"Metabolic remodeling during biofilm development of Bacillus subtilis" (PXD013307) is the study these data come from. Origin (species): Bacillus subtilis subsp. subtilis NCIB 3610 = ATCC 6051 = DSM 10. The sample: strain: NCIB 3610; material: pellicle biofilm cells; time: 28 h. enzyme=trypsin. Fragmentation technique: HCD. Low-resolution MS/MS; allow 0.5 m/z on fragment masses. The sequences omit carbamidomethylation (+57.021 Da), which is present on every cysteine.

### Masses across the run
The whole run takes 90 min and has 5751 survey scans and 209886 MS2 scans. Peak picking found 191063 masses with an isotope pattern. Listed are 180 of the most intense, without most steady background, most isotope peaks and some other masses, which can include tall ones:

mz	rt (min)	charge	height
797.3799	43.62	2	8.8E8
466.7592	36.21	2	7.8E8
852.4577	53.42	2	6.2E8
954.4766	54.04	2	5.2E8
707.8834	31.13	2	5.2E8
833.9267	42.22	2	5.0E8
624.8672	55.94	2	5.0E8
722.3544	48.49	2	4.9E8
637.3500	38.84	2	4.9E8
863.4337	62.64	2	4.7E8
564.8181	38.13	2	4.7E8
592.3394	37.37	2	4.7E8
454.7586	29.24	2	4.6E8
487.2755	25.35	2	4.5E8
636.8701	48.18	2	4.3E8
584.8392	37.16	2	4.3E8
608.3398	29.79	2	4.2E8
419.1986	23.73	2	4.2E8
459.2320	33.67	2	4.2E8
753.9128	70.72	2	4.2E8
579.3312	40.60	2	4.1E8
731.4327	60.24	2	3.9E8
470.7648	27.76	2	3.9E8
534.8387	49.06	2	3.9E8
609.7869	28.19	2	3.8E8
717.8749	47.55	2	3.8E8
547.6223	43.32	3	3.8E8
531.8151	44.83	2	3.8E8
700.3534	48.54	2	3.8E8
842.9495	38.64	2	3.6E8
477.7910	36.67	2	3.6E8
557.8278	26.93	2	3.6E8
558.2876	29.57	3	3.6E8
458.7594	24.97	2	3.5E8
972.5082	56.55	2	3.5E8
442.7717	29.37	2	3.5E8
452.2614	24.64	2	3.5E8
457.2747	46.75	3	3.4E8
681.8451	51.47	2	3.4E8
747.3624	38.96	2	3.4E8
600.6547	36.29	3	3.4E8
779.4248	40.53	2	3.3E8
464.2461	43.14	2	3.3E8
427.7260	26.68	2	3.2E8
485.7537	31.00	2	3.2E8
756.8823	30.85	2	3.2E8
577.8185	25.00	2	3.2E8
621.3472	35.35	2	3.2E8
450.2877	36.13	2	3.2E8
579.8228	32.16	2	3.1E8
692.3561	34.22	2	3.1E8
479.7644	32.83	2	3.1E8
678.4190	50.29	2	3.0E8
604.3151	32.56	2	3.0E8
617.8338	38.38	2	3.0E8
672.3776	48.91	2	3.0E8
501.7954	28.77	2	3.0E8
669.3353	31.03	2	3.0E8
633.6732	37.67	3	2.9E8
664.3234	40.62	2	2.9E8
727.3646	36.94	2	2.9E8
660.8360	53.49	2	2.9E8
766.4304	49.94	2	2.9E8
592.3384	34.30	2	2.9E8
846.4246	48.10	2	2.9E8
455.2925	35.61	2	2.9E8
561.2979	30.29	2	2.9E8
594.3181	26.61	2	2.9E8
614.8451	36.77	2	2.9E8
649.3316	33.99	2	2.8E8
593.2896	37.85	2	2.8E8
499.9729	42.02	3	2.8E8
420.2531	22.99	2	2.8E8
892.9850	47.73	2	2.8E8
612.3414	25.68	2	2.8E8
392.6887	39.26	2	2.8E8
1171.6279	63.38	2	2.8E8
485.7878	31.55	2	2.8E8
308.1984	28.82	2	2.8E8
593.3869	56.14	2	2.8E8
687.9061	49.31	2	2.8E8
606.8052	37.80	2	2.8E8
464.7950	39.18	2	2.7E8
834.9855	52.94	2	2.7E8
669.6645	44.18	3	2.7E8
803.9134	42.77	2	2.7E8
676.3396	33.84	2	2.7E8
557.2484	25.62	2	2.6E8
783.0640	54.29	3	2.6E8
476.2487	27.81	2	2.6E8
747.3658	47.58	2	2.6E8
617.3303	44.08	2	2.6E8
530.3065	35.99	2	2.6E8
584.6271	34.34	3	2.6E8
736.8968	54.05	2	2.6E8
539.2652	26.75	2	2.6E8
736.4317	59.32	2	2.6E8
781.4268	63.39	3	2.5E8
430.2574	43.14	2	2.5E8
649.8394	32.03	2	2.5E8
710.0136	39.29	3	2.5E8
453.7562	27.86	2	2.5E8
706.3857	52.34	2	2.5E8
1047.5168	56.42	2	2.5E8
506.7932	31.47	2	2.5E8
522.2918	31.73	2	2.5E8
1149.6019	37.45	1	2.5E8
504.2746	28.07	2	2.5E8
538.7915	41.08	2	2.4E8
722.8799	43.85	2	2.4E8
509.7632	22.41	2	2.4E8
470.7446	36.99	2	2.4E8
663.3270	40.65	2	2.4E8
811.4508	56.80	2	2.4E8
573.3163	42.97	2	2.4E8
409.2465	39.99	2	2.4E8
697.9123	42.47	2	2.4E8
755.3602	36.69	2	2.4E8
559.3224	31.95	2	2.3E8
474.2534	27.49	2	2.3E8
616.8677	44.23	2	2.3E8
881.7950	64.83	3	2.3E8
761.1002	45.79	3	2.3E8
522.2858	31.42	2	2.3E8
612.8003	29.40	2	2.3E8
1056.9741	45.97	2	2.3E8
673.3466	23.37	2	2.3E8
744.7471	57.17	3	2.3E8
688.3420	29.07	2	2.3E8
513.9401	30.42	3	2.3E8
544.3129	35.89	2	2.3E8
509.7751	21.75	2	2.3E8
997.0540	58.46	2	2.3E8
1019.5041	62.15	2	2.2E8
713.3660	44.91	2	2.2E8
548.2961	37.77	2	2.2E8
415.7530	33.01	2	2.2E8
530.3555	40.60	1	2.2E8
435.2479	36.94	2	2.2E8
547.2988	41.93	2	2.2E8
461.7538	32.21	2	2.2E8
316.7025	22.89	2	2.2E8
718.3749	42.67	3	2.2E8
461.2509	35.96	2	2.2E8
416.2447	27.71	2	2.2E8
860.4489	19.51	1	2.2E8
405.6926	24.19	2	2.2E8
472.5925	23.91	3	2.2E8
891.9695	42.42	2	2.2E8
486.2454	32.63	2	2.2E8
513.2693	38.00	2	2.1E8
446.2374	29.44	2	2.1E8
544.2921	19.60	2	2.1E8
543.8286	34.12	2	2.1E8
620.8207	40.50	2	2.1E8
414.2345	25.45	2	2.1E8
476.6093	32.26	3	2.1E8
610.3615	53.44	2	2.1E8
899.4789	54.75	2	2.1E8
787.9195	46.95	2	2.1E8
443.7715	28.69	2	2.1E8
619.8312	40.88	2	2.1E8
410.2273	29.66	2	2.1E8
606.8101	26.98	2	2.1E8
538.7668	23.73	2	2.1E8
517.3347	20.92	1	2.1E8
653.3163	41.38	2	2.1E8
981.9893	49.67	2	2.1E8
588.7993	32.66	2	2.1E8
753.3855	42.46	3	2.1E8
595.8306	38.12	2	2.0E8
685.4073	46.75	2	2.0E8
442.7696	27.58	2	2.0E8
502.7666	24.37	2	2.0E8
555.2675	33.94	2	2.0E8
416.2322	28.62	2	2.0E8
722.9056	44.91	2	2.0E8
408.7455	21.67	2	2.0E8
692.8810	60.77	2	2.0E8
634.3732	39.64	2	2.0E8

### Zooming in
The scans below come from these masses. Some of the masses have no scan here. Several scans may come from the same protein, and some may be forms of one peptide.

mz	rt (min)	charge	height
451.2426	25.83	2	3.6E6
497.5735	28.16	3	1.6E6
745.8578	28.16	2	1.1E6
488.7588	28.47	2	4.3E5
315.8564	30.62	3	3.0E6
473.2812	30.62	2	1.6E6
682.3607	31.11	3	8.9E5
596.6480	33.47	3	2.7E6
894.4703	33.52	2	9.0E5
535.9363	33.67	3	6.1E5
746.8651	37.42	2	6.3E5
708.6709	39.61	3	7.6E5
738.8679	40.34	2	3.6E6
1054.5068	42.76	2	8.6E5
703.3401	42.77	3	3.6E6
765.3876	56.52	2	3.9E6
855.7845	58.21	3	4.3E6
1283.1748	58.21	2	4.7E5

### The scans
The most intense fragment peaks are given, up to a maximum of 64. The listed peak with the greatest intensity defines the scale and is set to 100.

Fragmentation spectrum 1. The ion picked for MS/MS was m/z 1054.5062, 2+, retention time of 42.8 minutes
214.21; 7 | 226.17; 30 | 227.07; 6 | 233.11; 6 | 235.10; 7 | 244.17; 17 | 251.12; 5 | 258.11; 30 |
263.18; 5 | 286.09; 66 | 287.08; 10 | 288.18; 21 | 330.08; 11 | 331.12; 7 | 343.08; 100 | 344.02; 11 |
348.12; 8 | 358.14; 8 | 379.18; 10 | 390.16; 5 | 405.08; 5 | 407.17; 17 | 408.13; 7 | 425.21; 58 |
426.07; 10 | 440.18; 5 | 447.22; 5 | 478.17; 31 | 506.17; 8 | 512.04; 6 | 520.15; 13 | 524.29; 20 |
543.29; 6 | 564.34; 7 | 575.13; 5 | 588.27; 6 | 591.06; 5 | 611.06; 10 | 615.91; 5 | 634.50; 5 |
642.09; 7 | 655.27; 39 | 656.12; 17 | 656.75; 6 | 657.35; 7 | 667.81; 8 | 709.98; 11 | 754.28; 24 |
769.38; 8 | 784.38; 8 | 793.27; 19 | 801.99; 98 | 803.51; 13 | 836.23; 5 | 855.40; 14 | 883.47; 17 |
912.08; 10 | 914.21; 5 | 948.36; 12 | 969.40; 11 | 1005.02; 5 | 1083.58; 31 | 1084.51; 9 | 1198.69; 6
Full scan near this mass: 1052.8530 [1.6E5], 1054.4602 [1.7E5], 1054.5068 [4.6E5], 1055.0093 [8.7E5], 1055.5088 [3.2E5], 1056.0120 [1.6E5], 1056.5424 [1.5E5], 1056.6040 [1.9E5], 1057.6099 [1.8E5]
Peak annotations:
258.11 a(2)
286.09 b(2)
288.18 y(2)
343.08 b(3)
407.17 y(3)-H2O
425.21 y(3)
426.07 y(3) iso1
478.17 a(4)
506.17 b(4)
524.29 y(4)
575.13 a(5)
655.27 y(5)
656.12 y(5) iso1
709.98 y(12) 2+
754.28 y(6)
801.99 y(14) 2+
855.40 y(7)
883.47 y(15) 2+
912.08 y(16) 2+
969.40 y(8)
1005.02 y(17) 2+
1083.58 y(9)
1084.51 y(9) iso1
Sequences that fit:
#1 VWGYPSYGDNNTVMVHIR [very high, 99%]
Source protein: Transcriptional regulatory protein YvrH (yvrH, P94504)

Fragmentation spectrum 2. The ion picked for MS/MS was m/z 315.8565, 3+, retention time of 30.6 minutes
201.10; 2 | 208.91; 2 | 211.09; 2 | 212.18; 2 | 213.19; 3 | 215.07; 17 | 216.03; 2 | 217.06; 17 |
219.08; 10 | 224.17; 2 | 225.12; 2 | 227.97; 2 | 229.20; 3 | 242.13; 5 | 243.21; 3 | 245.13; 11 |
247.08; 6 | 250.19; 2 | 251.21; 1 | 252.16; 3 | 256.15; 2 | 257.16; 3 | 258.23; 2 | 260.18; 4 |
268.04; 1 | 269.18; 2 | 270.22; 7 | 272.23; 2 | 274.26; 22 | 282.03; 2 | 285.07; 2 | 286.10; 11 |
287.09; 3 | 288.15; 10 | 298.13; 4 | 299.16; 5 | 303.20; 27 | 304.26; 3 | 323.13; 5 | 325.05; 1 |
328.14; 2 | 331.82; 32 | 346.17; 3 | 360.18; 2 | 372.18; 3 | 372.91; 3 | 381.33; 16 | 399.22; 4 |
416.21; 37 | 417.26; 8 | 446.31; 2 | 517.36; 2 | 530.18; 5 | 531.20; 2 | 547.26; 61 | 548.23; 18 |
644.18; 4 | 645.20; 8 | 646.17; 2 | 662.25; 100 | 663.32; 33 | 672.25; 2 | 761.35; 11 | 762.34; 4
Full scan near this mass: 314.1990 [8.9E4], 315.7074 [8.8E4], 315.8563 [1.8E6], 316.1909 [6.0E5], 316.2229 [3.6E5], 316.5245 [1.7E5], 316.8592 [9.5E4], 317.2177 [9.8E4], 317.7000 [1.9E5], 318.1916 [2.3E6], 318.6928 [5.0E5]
Peak annotations:
274.26 y(4) 2+
286.10 y(2)-NH3
303.20 y(2)
331.82 y(5) 2+
381.33 y(6) 2+
416.21 y(3)
417.26 y(3) iso1
530.18 b(5)
531.20 b(5) iso1
547.26 y(4)
548.23 y(4) iso1
662.25 y(5)
663.32 y(5) iso1
761.35 y(6)
762.34 y(6) iso1
Sequences that fit:
#1 AIVDMIKR [very high, 99%]
Source protein: Transcriptional regulatory protein YvrH (yvrH, P94504)

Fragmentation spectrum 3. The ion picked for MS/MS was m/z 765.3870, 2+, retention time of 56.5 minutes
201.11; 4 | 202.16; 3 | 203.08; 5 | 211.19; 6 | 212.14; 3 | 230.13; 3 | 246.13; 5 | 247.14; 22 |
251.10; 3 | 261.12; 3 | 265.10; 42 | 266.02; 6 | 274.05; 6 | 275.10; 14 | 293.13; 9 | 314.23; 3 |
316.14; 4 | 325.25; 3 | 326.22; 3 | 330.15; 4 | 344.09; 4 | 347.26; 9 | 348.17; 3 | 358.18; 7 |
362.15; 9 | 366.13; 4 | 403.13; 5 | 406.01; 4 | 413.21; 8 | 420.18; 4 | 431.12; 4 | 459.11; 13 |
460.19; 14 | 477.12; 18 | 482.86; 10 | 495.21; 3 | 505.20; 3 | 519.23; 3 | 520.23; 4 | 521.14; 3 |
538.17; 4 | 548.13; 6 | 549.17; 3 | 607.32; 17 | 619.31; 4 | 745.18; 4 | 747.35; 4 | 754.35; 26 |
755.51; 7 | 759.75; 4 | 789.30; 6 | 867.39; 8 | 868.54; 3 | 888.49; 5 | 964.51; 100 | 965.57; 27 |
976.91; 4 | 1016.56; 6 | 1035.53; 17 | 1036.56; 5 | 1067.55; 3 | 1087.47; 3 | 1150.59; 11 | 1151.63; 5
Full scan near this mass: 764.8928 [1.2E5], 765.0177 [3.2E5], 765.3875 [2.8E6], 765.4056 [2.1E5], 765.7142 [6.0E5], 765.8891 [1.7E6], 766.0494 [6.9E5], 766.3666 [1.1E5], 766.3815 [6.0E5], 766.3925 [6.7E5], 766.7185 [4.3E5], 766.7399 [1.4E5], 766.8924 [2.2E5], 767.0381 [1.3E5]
Peak annotations:
246.13 y(2)
265.10 a(2)
275.10 b(2)-H2O
293.13 b(2)
330.15 y(3)-NH3
347.26 y(3)
362.15 b(3)-H2O
460.19 y(4)
477.12 b(4)-H2O
482.86 y(8) 2+
495.21 b(4)
538.17 a(5)
548.13 b(5)-H2O
607.32 y(5)
619.31 y(11) 2+
754.35 y(6)
755.51 y(6) iso1
867.39 y(7)
868.54 y(7) iso1
964.51 y(8)
965.57 y(8) iso1
1035.53 y(9)
1036.56 y(9) iso1
1150.59 y(10)
1151.63 y(10) iso1
Sequences that fit:
#1 EYSDAPIFFLTAR [very high, 99%]
Source protein: Transcriptional regulatory protein YvrH (yvrH, P94504)

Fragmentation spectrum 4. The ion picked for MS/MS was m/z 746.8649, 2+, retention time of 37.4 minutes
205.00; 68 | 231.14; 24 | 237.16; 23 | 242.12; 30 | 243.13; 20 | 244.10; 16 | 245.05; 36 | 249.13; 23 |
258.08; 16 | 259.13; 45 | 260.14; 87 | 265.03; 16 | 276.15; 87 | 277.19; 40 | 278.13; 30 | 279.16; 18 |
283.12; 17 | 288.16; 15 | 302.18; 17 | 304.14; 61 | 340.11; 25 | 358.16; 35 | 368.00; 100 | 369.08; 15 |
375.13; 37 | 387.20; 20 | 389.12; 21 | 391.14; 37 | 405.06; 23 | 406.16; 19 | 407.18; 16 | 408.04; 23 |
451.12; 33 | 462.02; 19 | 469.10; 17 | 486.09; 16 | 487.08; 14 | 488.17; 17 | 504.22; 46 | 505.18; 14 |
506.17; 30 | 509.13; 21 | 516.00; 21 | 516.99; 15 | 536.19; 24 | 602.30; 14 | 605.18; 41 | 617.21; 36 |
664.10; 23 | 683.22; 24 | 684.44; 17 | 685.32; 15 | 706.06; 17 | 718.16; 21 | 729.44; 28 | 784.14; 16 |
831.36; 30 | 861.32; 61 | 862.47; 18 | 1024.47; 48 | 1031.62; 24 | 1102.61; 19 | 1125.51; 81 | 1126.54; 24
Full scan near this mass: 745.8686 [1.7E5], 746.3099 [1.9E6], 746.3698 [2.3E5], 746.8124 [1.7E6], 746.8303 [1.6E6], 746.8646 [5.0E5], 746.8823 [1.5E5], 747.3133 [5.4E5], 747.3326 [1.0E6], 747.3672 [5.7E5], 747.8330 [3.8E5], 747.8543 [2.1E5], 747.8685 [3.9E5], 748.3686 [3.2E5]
Peak annotations:
249.13 a(2)
258.08 y(2)-H2O
259.13 b(2)-H2O or y(2)-NH3
276.15 y(2)
391.14 y(3) or b(3)
462.02 b(4)
488.17 y(4)-H2O
506.17 y(4)
605.18 y(5)
831.36 y(7)
1031.62 y(9)
1102.61 y(10)
Sequences that fit:
#1 M(ox)ENASILIVDDEK [very high, 99%]
Source protein: Transcriptional regulatory protein YvrH (yvrH, P94504)

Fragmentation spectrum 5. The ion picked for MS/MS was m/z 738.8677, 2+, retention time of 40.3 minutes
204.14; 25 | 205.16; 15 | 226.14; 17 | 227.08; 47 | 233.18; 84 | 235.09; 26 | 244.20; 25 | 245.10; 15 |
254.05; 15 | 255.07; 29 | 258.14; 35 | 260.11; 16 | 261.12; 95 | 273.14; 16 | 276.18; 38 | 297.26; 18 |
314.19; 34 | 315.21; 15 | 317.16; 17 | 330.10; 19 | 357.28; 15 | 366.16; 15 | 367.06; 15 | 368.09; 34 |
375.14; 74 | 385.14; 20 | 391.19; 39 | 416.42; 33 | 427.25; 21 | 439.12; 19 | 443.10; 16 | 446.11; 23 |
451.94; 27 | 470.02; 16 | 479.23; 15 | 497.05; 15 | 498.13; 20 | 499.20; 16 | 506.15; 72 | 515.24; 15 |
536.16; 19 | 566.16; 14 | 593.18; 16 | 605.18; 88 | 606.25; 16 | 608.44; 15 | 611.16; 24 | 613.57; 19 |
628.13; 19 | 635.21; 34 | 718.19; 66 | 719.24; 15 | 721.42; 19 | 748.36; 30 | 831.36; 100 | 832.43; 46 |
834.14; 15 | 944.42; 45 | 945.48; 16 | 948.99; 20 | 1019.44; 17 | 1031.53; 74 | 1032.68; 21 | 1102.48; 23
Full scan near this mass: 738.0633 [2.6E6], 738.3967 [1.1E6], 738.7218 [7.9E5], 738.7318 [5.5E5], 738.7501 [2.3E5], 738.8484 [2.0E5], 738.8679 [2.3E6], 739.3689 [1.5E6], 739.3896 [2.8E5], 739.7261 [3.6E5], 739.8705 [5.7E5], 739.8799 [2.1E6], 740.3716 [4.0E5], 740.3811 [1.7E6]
Compared with scan 4, this peptide measures about 15.99 Da lighter. Shared peaks include that scan's y(2), y(4), y(5), y(7), y(9) and y(10). Shifted by that mass: that scan's b(4) to 446.11.
Peak annotations:
233.18 a(2)
261.12 b(2)
276.18 y(2)
375.14 b(3)
391.19 y(3)
416.42 y(7) 2+
446.11 b(4)
506.15 y(4)
515.24 b(5)-H2O
605.18 y(5)
606.25 y(5) iso1
628.13 b(6)-H2O
718.19 y(6)
719.24 y(6) iso1
831.36 y(7)
832.43 y(7) iso1
944.42 y(8)
945.48 y(8) iso1
1031.53 y(9)
1032.68 y(9) iso1
1102.48 y(10)
Sequences that fit:
#1 MENASILIVDDEK [very high, 99%]
Source protein: Transcriptional regulatory protein YvrH (yvrH, P94504)

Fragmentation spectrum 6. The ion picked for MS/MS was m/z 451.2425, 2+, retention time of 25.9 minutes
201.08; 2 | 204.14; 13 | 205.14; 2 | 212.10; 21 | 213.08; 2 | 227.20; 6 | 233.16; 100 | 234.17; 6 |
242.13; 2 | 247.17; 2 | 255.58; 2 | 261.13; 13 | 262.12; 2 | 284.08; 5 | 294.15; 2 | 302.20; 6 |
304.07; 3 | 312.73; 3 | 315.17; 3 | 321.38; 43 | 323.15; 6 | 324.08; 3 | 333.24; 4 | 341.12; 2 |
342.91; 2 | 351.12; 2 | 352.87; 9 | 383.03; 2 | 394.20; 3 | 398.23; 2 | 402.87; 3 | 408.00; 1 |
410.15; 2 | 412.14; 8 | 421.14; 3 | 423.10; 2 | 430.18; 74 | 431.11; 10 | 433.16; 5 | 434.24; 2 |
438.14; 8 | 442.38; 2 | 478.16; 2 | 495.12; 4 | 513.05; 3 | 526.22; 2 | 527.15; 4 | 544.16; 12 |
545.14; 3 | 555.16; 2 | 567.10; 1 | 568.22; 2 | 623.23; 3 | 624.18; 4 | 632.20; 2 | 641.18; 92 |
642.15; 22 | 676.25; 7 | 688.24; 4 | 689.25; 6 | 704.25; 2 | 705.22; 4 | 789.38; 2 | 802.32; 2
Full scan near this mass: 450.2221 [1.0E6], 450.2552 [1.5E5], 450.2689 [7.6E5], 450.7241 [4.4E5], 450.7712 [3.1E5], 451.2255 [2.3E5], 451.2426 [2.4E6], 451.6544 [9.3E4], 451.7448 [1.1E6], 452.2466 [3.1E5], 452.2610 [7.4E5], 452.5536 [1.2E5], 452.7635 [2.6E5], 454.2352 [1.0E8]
Peak annotations:
204.14 y(2)
233.16 a(2)
261.13 b(2)
315.17 y(3)-H2O
321.38 y(6) 2+
333.24 y(3)
412.14 y(4)-H2O
430.18 y(4)
431.11 y(4) iso1
526.22 y(5)-H2O
527.15 y(5)-NH3
544.16 y(5)
545.14 y(5) iso1
623.23 y(6)-H2O
641.18 y(6)
642.15 y(6) iso1
Sequences that fit:
#1 FIPNPEGK [very high, 99%]
Source protein: Transcriptional regulatory protein YvrH (yvrH, P94504)

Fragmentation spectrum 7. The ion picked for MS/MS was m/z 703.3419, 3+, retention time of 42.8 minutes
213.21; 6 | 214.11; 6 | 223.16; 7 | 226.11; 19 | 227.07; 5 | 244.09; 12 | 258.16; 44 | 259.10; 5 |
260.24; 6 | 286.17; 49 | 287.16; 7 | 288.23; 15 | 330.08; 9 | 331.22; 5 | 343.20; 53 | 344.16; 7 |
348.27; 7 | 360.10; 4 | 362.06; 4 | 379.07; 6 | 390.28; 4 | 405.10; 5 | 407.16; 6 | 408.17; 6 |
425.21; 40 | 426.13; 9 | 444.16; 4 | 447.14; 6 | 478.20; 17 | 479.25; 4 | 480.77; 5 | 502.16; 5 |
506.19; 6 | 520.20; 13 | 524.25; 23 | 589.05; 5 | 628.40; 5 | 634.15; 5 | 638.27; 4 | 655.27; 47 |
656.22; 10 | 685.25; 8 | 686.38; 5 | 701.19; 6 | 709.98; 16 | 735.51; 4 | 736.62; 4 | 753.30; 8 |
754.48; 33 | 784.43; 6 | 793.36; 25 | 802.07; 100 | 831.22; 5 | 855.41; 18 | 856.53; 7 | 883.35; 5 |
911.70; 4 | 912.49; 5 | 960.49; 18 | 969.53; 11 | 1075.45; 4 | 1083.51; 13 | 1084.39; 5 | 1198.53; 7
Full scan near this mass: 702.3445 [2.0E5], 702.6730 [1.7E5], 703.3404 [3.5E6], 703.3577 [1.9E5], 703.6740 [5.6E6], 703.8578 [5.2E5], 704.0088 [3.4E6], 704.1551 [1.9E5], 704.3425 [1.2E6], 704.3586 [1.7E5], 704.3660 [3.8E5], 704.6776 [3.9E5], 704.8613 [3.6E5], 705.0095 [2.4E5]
The same neutral mass as scan 1, at another charge and at about the same time. Shared peaks include scan 1's y(5), y(6), y(7), y(8), y(9), y(12) 2+, y(14) 2+ and y(15) 2+.
Peak annotations:
213.21 y(3) 2+
258.16 a(2)
286.17 b(2)
288.23 y(2)
343.20 b(3)
408.17 y(3)-NH3
425.21 y(3)
426.13 y(3) iso1
478.20 a(4)
506.19 b(4)
524.25 y(4)
628.40 y(11) 2+
638.27 y(5)-NH3
655.27 y(5)
656.22 y(5) iso1
709.98 y(12) 2+
753.30 y(13) 2+
754.48 y(6)
802.07 y(14) 2+
855.41 y(7)
856.53 y(7) iso1
883.35 y(15) 2+
969.53 y(8)
1083.51 y(9)
1084.39 y(9) iso1
1198.53 y(10)
Sequences that fit:
#1 VWGYPSYGDNNTVMVHIR [very high, 99%]
Source protein: Transcriptional regulatory protein YvrH (yvrH, P94504)

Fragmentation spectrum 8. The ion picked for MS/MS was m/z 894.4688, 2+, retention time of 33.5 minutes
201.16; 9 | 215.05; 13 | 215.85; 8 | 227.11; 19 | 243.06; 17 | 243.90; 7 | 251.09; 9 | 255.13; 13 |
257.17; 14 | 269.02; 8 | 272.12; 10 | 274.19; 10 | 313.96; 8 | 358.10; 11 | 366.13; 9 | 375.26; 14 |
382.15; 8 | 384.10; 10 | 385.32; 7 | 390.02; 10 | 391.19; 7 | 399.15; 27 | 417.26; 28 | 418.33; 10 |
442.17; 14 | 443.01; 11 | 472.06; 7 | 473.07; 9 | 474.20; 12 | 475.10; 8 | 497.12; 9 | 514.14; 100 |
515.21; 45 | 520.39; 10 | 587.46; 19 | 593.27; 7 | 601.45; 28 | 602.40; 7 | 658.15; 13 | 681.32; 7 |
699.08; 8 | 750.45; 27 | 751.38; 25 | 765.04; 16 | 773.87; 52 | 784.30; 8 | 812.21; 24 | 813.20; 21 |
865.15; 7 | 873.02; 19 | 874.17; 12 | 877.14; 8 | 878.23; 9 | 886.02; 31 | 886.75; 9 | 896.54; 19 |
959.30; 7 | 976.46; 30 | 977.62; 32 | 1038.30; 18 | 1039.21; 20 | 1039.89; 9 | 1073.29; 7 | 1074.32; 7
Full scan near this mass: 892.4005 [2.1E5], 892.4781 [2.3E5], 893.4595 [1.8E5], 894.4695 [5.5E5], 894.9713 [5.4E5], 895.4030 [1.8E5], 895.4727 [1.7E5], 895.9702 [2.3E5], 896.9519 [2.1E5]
Peak annotations:
215.05 a(2)
243.06 b(2)
257.17 y(2)-NH3
274.19 y(2)
358.10 y(3)-NH3
375.26 y(3)
382.15 b(3)-NH3
399.15 b(3)
474.20 y(4)
497.12 b(4)-NH3
514.14 b(4)
515.21 b(4) iso1
587.46 y(5)
593.27 b(5)-H2O
681.32 b(6)-NH3
750.45 y(6)
773.87 y(13) 2+
784.30 a(7)
812.21 b(7)
959.30 y(8)-NH3
976.46 y(8)
1038.30 b(9)
Sequences that fit:
#1 IERDPSNPEYIVTVR [very high, 99%]
Source protein: Transcriptional regulatory protein YvrH (yvrH, P94504)

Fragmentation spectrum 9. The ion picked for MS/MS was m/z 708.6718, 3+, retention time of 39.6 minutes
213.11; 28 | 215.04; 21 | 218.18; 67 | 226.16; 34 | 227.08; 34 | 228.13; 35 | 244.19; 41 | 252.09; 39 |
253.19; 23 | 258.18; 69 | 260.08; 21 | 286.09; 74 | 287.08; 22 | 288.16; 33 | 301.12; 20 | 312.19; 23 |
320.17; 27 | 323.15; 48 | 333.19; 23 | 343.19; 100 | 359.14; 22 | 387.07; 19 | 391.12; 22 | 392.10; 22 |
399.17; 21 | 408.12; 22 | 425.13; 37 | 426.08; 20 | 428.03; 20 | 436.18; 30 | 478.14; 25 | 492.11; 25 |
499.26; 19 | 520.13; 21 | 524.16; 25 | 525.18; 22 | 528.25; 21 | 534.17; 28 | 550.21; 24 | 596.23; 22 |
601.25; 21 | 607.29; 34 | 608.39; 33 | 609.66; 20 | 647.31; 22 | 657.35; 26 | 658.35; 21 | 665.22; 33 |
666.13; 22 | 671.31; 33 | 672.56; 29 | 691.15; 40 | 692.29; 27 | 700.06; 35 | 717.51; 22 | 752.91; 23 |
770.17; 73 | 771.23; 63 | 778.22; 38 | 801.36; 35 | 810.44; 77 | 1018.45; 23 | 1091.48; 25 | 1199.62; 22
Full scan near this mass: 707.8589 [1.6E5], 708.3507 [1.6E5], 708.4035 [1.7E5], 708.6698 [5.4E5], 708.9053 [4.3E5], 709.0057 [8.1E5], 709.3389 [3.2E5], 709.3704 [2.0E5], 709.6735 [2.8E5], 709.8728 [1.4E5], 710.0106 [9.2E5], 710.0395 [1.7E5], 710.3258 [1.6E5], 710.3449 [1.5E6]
Against scan 7, the neutral mass is about 15.99 Da heavier. The peaks in common include that scan's b(2), b(3), y(2), y(3), y(3) 2+ and y(4). Moved by the same mass: scan 7's y(5) to 671.31.
Peak annotations:
213.11 y(3) 2+
258.18 a(2)
286.09 b(2)
288.16 y(2)
343.19 b(3)
425.13 y(3)
436.18 y(7) 2+
524.16 y(4)
550.21 y(9) 2+
671.31 y(5)
Sequences that fit:
#1 VWGYPSYGDNNTVM(ox)VHIR [very high, 99%]
Source protein: Transcriptional regulatory protein YvrH (yvrH, P94504)

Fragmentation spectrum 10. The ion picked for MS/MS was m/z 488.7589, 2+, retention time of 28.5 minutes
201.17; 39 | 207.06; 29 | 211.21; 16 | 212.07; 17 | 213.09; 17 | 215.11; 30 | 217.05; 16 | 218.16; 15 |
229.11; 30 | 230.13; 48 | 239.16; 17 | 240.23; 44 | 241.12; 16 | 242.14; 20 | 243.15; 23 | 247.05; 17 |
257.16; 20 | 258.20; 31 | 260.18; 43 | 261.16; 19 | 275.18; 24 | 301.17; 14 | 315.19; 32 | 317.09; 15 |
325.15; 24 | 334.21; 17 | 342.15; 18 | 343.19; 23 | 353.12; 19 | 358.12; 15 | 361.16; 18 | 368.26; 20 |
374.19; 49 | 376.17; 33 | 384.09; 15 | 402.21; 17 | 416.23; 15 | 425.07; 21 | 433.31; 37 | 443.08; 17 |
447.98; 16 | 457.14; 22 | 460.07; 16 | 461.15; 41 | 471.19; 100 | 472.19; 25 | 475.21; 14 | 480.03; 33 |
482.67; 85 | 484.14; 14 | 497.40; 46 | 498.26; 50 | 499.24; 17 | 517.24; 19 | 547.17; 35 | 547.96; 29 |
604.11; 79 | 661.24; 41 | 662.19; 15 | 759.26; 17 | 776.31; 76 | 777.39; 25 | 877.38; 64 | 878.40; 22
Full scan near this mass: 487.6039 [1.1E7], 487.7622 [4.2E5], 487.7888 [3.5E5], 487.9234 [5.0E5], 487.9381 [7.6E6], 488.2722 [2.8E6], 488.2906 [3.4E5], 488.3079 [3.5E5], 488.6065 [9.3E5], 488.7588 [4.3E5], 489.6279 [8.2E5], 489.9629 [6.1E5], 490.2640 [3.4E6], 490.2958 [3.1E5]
Peak annotations:
201.17 b(2)
242.14 y(2)-H2O
243.15 y(2)-NH3
260.18 y(2)
343.19 y(3)-H2O
361.16 y(3)
475.21 y(4)
480.03 p-H2O 2+
484.14 b(4)-H2O
661.24 y(5)
662.19 y(5) iso1
776.31 y(6)
777.39 y(6) iso1
877.38 y(7)
878.40 y(7) iso1
Sequences that fit:
#1 VTDWNTIK [high, 95%]
Source protein: UPF0703 protein YcgQ (ycgQ, P94394)

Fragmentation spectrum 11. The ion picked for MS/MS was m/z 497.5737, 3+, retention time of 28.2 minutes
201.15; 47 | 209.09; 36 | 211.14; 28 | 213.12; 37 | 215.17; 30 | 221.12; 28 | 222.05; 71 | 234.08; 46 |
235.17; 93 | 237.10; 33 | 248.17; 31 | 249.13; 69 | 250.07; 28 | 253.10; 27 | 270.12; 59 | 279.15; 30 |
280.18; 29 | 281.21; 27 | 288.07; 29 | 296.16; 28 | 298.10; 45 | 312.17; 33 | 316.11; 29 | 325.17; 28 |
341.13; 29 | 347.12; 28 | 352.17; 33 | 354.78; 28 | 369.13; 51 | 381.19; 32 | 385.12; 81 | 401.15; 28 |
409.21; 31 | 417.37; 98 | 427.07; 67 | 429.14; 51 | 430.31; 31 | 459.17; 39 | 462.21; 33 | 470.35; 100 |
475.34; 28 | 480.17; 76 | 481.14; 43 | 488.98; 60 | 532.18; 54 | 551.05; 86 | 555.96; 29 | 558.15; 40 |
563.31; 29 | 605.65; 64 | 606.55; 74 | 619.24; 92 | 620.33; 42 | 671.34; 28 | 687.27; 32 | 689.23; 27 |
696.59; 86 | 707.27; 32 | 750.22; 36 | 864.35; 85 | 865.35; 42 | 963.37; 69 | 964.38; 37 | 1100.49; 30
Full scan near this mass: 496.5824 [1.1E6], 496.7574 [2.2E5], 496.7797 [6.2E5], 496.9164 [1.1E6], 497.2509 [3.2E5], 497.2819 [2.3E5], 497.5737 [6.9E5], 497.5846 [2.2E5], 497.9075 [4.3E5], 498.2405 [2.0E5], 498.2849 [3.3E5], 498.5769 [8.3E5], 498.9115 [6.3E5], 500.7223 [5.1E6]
Peak annotations:
235.17 a(2)
480.17 b(8) 2+
532.18 y(4)
551.05 y(9) 2+
619.24 y(5)
620.33 y(5) iso1
696.59 y(11) 2+
750.22 y(6)
864.35 y(7)
865.35 y(7) iso1
963.37 y(8)
964.38 y(8) iso1
1100.49 y(9)
Sequences that fit:
#1 VYQHVNMSDLER [very high, 99%]
Source protein: 8-amino-7-oxononanoate synthase 1 (kbl, O31777)

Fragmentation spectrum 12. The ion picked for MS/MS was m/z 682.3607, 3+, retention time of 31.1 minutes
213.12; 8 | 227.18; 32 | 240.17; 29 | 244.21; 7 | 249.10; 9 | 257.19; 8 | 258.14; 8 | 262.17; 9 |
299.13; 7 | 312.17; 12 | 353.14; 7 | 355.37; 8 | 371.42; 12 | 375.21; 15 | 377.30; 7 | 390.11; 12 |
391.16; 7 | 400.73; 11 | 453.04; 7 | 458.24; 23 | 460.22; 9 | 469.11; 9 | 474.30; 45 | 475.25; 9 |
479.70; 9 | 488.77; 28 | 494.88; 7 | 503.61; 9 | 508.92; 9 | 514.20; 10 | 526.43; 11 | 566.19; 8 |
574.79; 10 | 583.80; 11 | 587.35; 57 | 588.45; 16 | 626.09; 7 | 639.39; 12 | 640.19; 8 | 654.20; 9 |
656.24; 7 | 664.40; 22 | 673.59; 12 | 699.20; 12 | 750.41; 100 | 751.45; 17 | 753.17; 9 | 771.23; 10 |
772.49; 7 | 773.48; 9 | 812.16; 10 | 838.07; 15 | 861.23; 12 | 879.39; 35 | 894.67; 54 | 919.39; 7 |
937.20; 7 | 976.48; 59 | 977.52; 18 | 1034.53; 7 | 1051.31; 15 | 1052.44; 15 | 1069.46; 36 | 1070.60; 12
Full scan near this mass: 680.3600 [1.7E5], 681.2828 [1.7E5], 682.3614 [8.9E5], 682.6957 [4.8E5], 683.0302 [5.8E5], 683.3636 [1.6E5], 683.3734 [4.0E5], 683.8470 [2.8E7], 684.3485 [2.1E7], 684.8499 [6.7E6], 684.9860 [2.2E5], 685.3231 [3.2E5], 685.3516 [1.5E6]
Against scan 8, this peptide measures about 257.14 Da heavier. The peaks in common include scan 8's y(3), y(4), y(5), y(6), y(8) and y(13) 2+. Shifted by that mass: that scan's b(3) to 656.24 (b(5) here), b(4) to 771.23 (b(6) here), b(7) to 1069.46 (b(9) here).
Peak annotations:
240.17 b(2)-H2O
257.19 y(2)-NH3
258.14 b(2)
353.14 b(3)-H2O
375.21 y(3)
474.30 y(4)
475.25 y(4) iso1
488.77 y(8) 2+
526.43 b(9)-H2O 2+
574.79 b(10)-H2O 2+
583.80 b(10) 2+
587.35 y(5)
588.45 y(5) iso1
656.24 b(5)
750.41 y(6)
751.45 y(6) iso1
771.23 b(6)
773.48 y(13) 2+
838.07 y(14) 2+
879.39 y(7)
894.67 y(15) 2+
976.48 y(8)
977.52 y(8) iso1
1069.46 b(9)
1070.60 b(9) iso1
Sequences that fit:
#1 EKIERDPSNPEYIVTVR [very high, 99%]
Source protein: Transcriptional regulatory protein YvrH (yvrH, P94504)

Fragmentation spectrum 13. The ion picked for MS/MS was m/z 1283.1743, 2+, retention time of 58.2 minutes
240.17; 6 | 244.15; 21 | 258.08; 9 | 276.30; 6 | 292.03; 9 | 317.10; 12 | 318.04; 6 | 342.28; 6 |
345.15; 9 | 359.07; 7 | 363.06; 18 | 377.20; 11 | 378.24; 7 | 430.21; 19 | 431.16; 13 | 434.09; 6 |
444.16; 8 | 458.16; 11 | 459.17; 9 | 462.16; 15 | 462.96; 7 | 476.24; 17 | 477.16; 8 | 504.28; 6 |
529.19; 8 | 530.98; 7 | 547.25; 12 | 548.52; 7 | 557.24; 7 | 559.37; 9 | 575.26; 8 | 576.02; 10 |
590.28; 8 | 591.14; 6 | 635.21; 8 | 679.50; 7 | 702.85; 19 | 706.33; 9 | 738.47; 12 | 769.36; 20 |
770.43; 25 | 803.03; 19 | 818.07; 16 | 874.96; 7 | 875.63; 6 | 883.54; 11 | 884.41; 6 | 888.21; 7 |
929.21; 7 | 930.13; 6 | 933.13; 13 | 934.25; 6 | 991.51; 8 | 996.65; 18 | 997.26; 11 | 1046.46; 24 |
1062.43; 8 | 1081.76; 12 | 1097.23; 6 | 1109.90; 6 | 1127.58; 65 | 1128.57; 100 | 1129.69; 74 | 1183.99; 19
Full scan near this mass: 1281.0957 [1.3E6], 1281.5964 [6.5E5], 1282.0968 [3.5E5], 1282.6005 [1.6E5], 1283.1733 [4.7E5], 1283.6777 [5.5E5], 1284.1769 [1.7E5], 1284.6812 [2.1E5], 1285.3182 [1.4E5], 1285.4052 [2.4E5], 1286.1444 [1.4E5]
Peak annotations:
240.17 b(3)-H2O
258.08 b(3)
317.10 y(3)
377.20 a(4)
430.21 y(4)
458.16 b(5)-H2O
476.24 b(5)
547.25 a(6)
557.24 b(6)-H2O
559.37 y(5)
575.26 b(6)
769.36 y(7)
883.54 y(8)
884.41 y(8) iso1
1127.58 y(10)
Sequences that fit:
#1 LSGFAVGADDYITKPFNPLELAAR [high, 90%]
Source protein: Transcriptional regulatory protein YvrH (yvrH, P94504)

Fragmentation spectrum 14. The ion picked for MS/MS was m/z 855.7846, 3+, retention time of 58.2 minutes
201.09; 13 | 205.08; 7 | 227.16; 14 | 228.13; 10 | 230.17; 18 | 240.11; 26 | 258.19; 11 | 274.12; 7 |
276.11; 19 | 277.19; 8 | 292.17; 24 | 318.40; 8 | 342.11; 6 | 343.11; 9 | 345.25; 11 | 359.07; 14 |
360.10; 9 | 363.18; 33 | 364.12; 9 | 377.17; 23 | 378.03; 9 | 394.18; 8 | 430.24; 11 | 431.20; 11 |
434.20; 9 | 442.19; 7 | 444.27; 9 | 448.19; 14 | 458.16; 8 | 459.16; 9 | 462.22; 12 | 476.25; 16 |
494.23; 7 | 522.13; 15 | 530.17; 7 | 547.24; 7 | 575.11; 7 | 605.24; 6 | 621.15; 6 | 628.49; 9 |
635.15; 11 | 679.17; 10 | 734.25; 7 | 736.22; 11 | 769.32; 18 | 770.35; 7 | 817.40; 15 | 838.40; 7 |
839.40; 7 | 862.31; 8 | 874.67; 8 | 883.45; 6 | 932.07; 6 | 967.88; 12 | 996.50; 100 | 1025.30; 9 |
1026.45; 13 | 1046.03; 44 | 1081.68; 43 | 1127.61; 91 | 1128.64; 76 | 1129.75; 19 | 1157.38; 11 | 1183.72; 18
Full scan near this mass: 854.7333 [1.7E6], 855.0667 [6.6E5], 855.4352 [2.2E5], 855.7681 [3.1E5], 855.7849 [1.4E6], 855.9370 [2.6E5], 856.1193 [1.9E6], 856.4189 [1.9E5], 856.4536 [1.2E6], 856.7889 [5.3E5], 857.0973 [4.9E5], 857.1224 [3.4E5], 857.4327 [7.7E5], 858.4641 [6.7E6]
Same neutral mass as scan 13, at another charge and at about the same time. Shared peaks include scan 13's b(3), b(5), y(4), y(7), y(8) and y(10).
Peak annotations:
201.09 b(2)
230.17 a(3)
240.11 b(3)-H2O
258.19 b(3)
377.17 a(4)
430.24 y(4)
442.19 y(8) 2+
476.25 b(5)
547.24 a(6)
605.24 b(12) 2+
628.49 y(11) 2+
679.17 y(12) 2+
769.32 y(7)
770.35 y(7) iso1
874.67 y(15) 2+
883.45 y(8)
932.07 y(16) 2+
967.88 y(17) 2+
996.50 y(18) 2+
1046.03 y(19) 2+
1127.61 y(10)
1128.64 y(10) iso1
Sequences that fit:
#1 LSGFAVGADDYITKPFNPLELAAR [very high, 99%]
Source protein: Transcriptional regulatory protein YvrH (yvrH, P94504)

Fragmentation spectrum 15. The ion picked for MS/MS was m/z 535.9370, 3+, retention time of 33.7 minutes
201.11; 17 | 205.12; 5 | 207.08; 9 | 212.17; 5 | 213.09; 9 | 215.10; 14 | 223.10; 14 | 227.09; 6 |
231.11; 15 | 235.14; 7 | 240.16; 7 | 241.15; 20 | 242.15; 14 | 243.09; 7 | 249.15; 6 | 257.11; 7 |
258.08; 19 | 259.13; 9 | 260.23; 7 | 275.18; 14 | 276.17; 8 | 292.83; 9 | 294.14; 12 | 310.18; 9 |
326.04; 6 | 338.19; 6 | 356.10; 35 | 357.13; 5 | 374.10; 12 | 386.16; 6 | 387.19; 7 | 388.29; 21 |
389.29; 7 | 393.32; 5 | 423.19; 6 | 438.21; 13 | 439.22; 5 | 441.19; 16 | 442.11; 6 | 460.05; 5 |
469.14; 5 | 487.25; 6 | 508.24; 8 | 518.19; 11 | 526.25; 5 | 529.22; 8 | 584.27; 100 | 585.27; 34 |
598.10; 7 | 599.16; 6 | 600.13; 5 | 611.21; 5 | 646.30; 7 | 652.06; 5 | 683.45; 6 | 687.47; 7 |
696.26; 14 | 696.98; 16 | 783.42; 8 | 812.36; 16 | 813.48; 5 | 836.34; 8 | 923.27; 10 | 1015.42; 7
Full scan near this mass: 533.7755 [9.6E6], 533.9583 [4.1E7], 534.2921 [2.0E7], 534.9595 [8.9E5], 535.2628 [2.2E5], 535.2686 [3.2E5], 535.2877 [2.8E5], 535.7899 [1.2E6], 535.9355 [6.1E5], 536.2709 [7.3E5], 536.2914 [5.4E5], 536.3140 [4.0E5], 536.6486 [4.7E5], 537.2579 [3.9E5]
Peak annotations:
215.10 b(2)
258.08 y(2)-H2O or a(3)
388.29 y(9) 3+
441.19 y(11) 3+
508.24 y(8) 2+
518.19 y(4)
646.30 y(5)
696.26 y(12) 2+
783.42 y(6)
1015.42 y(8)
Sequences that fit:
#1 TIAGTFTMHQELEK [high, 90%]
Source protein: 8-amino-7-oxononanoate synthase 1 (kbl, O31777)

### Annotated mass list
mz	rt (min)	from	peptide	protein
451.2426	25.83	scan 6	FIPNPEGK	yvrH
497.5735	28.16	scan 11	VYQHVNMSDLER	kbl
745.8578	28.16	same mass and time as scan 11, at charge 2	VYQHVNMSDLER	kbl
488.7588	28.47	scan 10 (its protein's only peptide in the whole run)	VTDWNTIK	ycgQ (rests on one peptide)
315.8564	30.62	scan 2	AIVDMIKR	yvrH
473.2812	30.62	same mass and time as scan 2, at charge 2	AIVDMIKR	yvrH
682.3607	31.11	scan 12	EKIERDPSNPEYIVTVR	yvrH
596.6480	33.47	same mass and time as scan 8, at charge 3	IERDPSNPEYIVTVR	yvrH
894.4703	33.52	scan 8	IERDPSNPEYIVTVR	yvrH
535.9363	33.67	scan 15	TIAGTFTMHQELEK	kbl
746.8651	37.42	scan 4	M(ox)ENASILIVDDEK	yvrH
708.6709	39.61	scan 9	VWGYPSYGDNNTVM(ox)VHIR	yvrH
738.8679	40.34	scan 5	MENASILIVDDEK	yvrH
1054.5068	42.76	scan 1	VWGYPSYGDNNTVMVHIR	yvrH
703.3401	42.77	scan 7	VWGYPSYGDNNTVMVHIR	yvrH
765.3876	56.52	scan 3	EYSDAPIFFLTAR	yvrH
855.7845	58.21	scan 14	LSGFAVGADDYITKPFNPLELAAR	yvrH
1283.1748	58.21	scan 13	LSGFAVGADDYITKPFNPLELAAR	yvrH

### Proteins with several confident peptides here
- Scans 1, 2, 3, 4, 5, 6, 7, 8, 9, 12, 13 and 14: 8 peptides of Transcriptional regulatory protein YvrH (yvrH, P94504). These scans cover residues 1-21, 72-84, 91-114, 185-202, 206-222 and 228-235 of its 237 residues.
- Scans 11 and 15: 2 peptides of 8-amino-7-oxononanoate synthase 1 (kbl, O31777). These scans cover residues 79-92 and 150-161 of its 392 residues.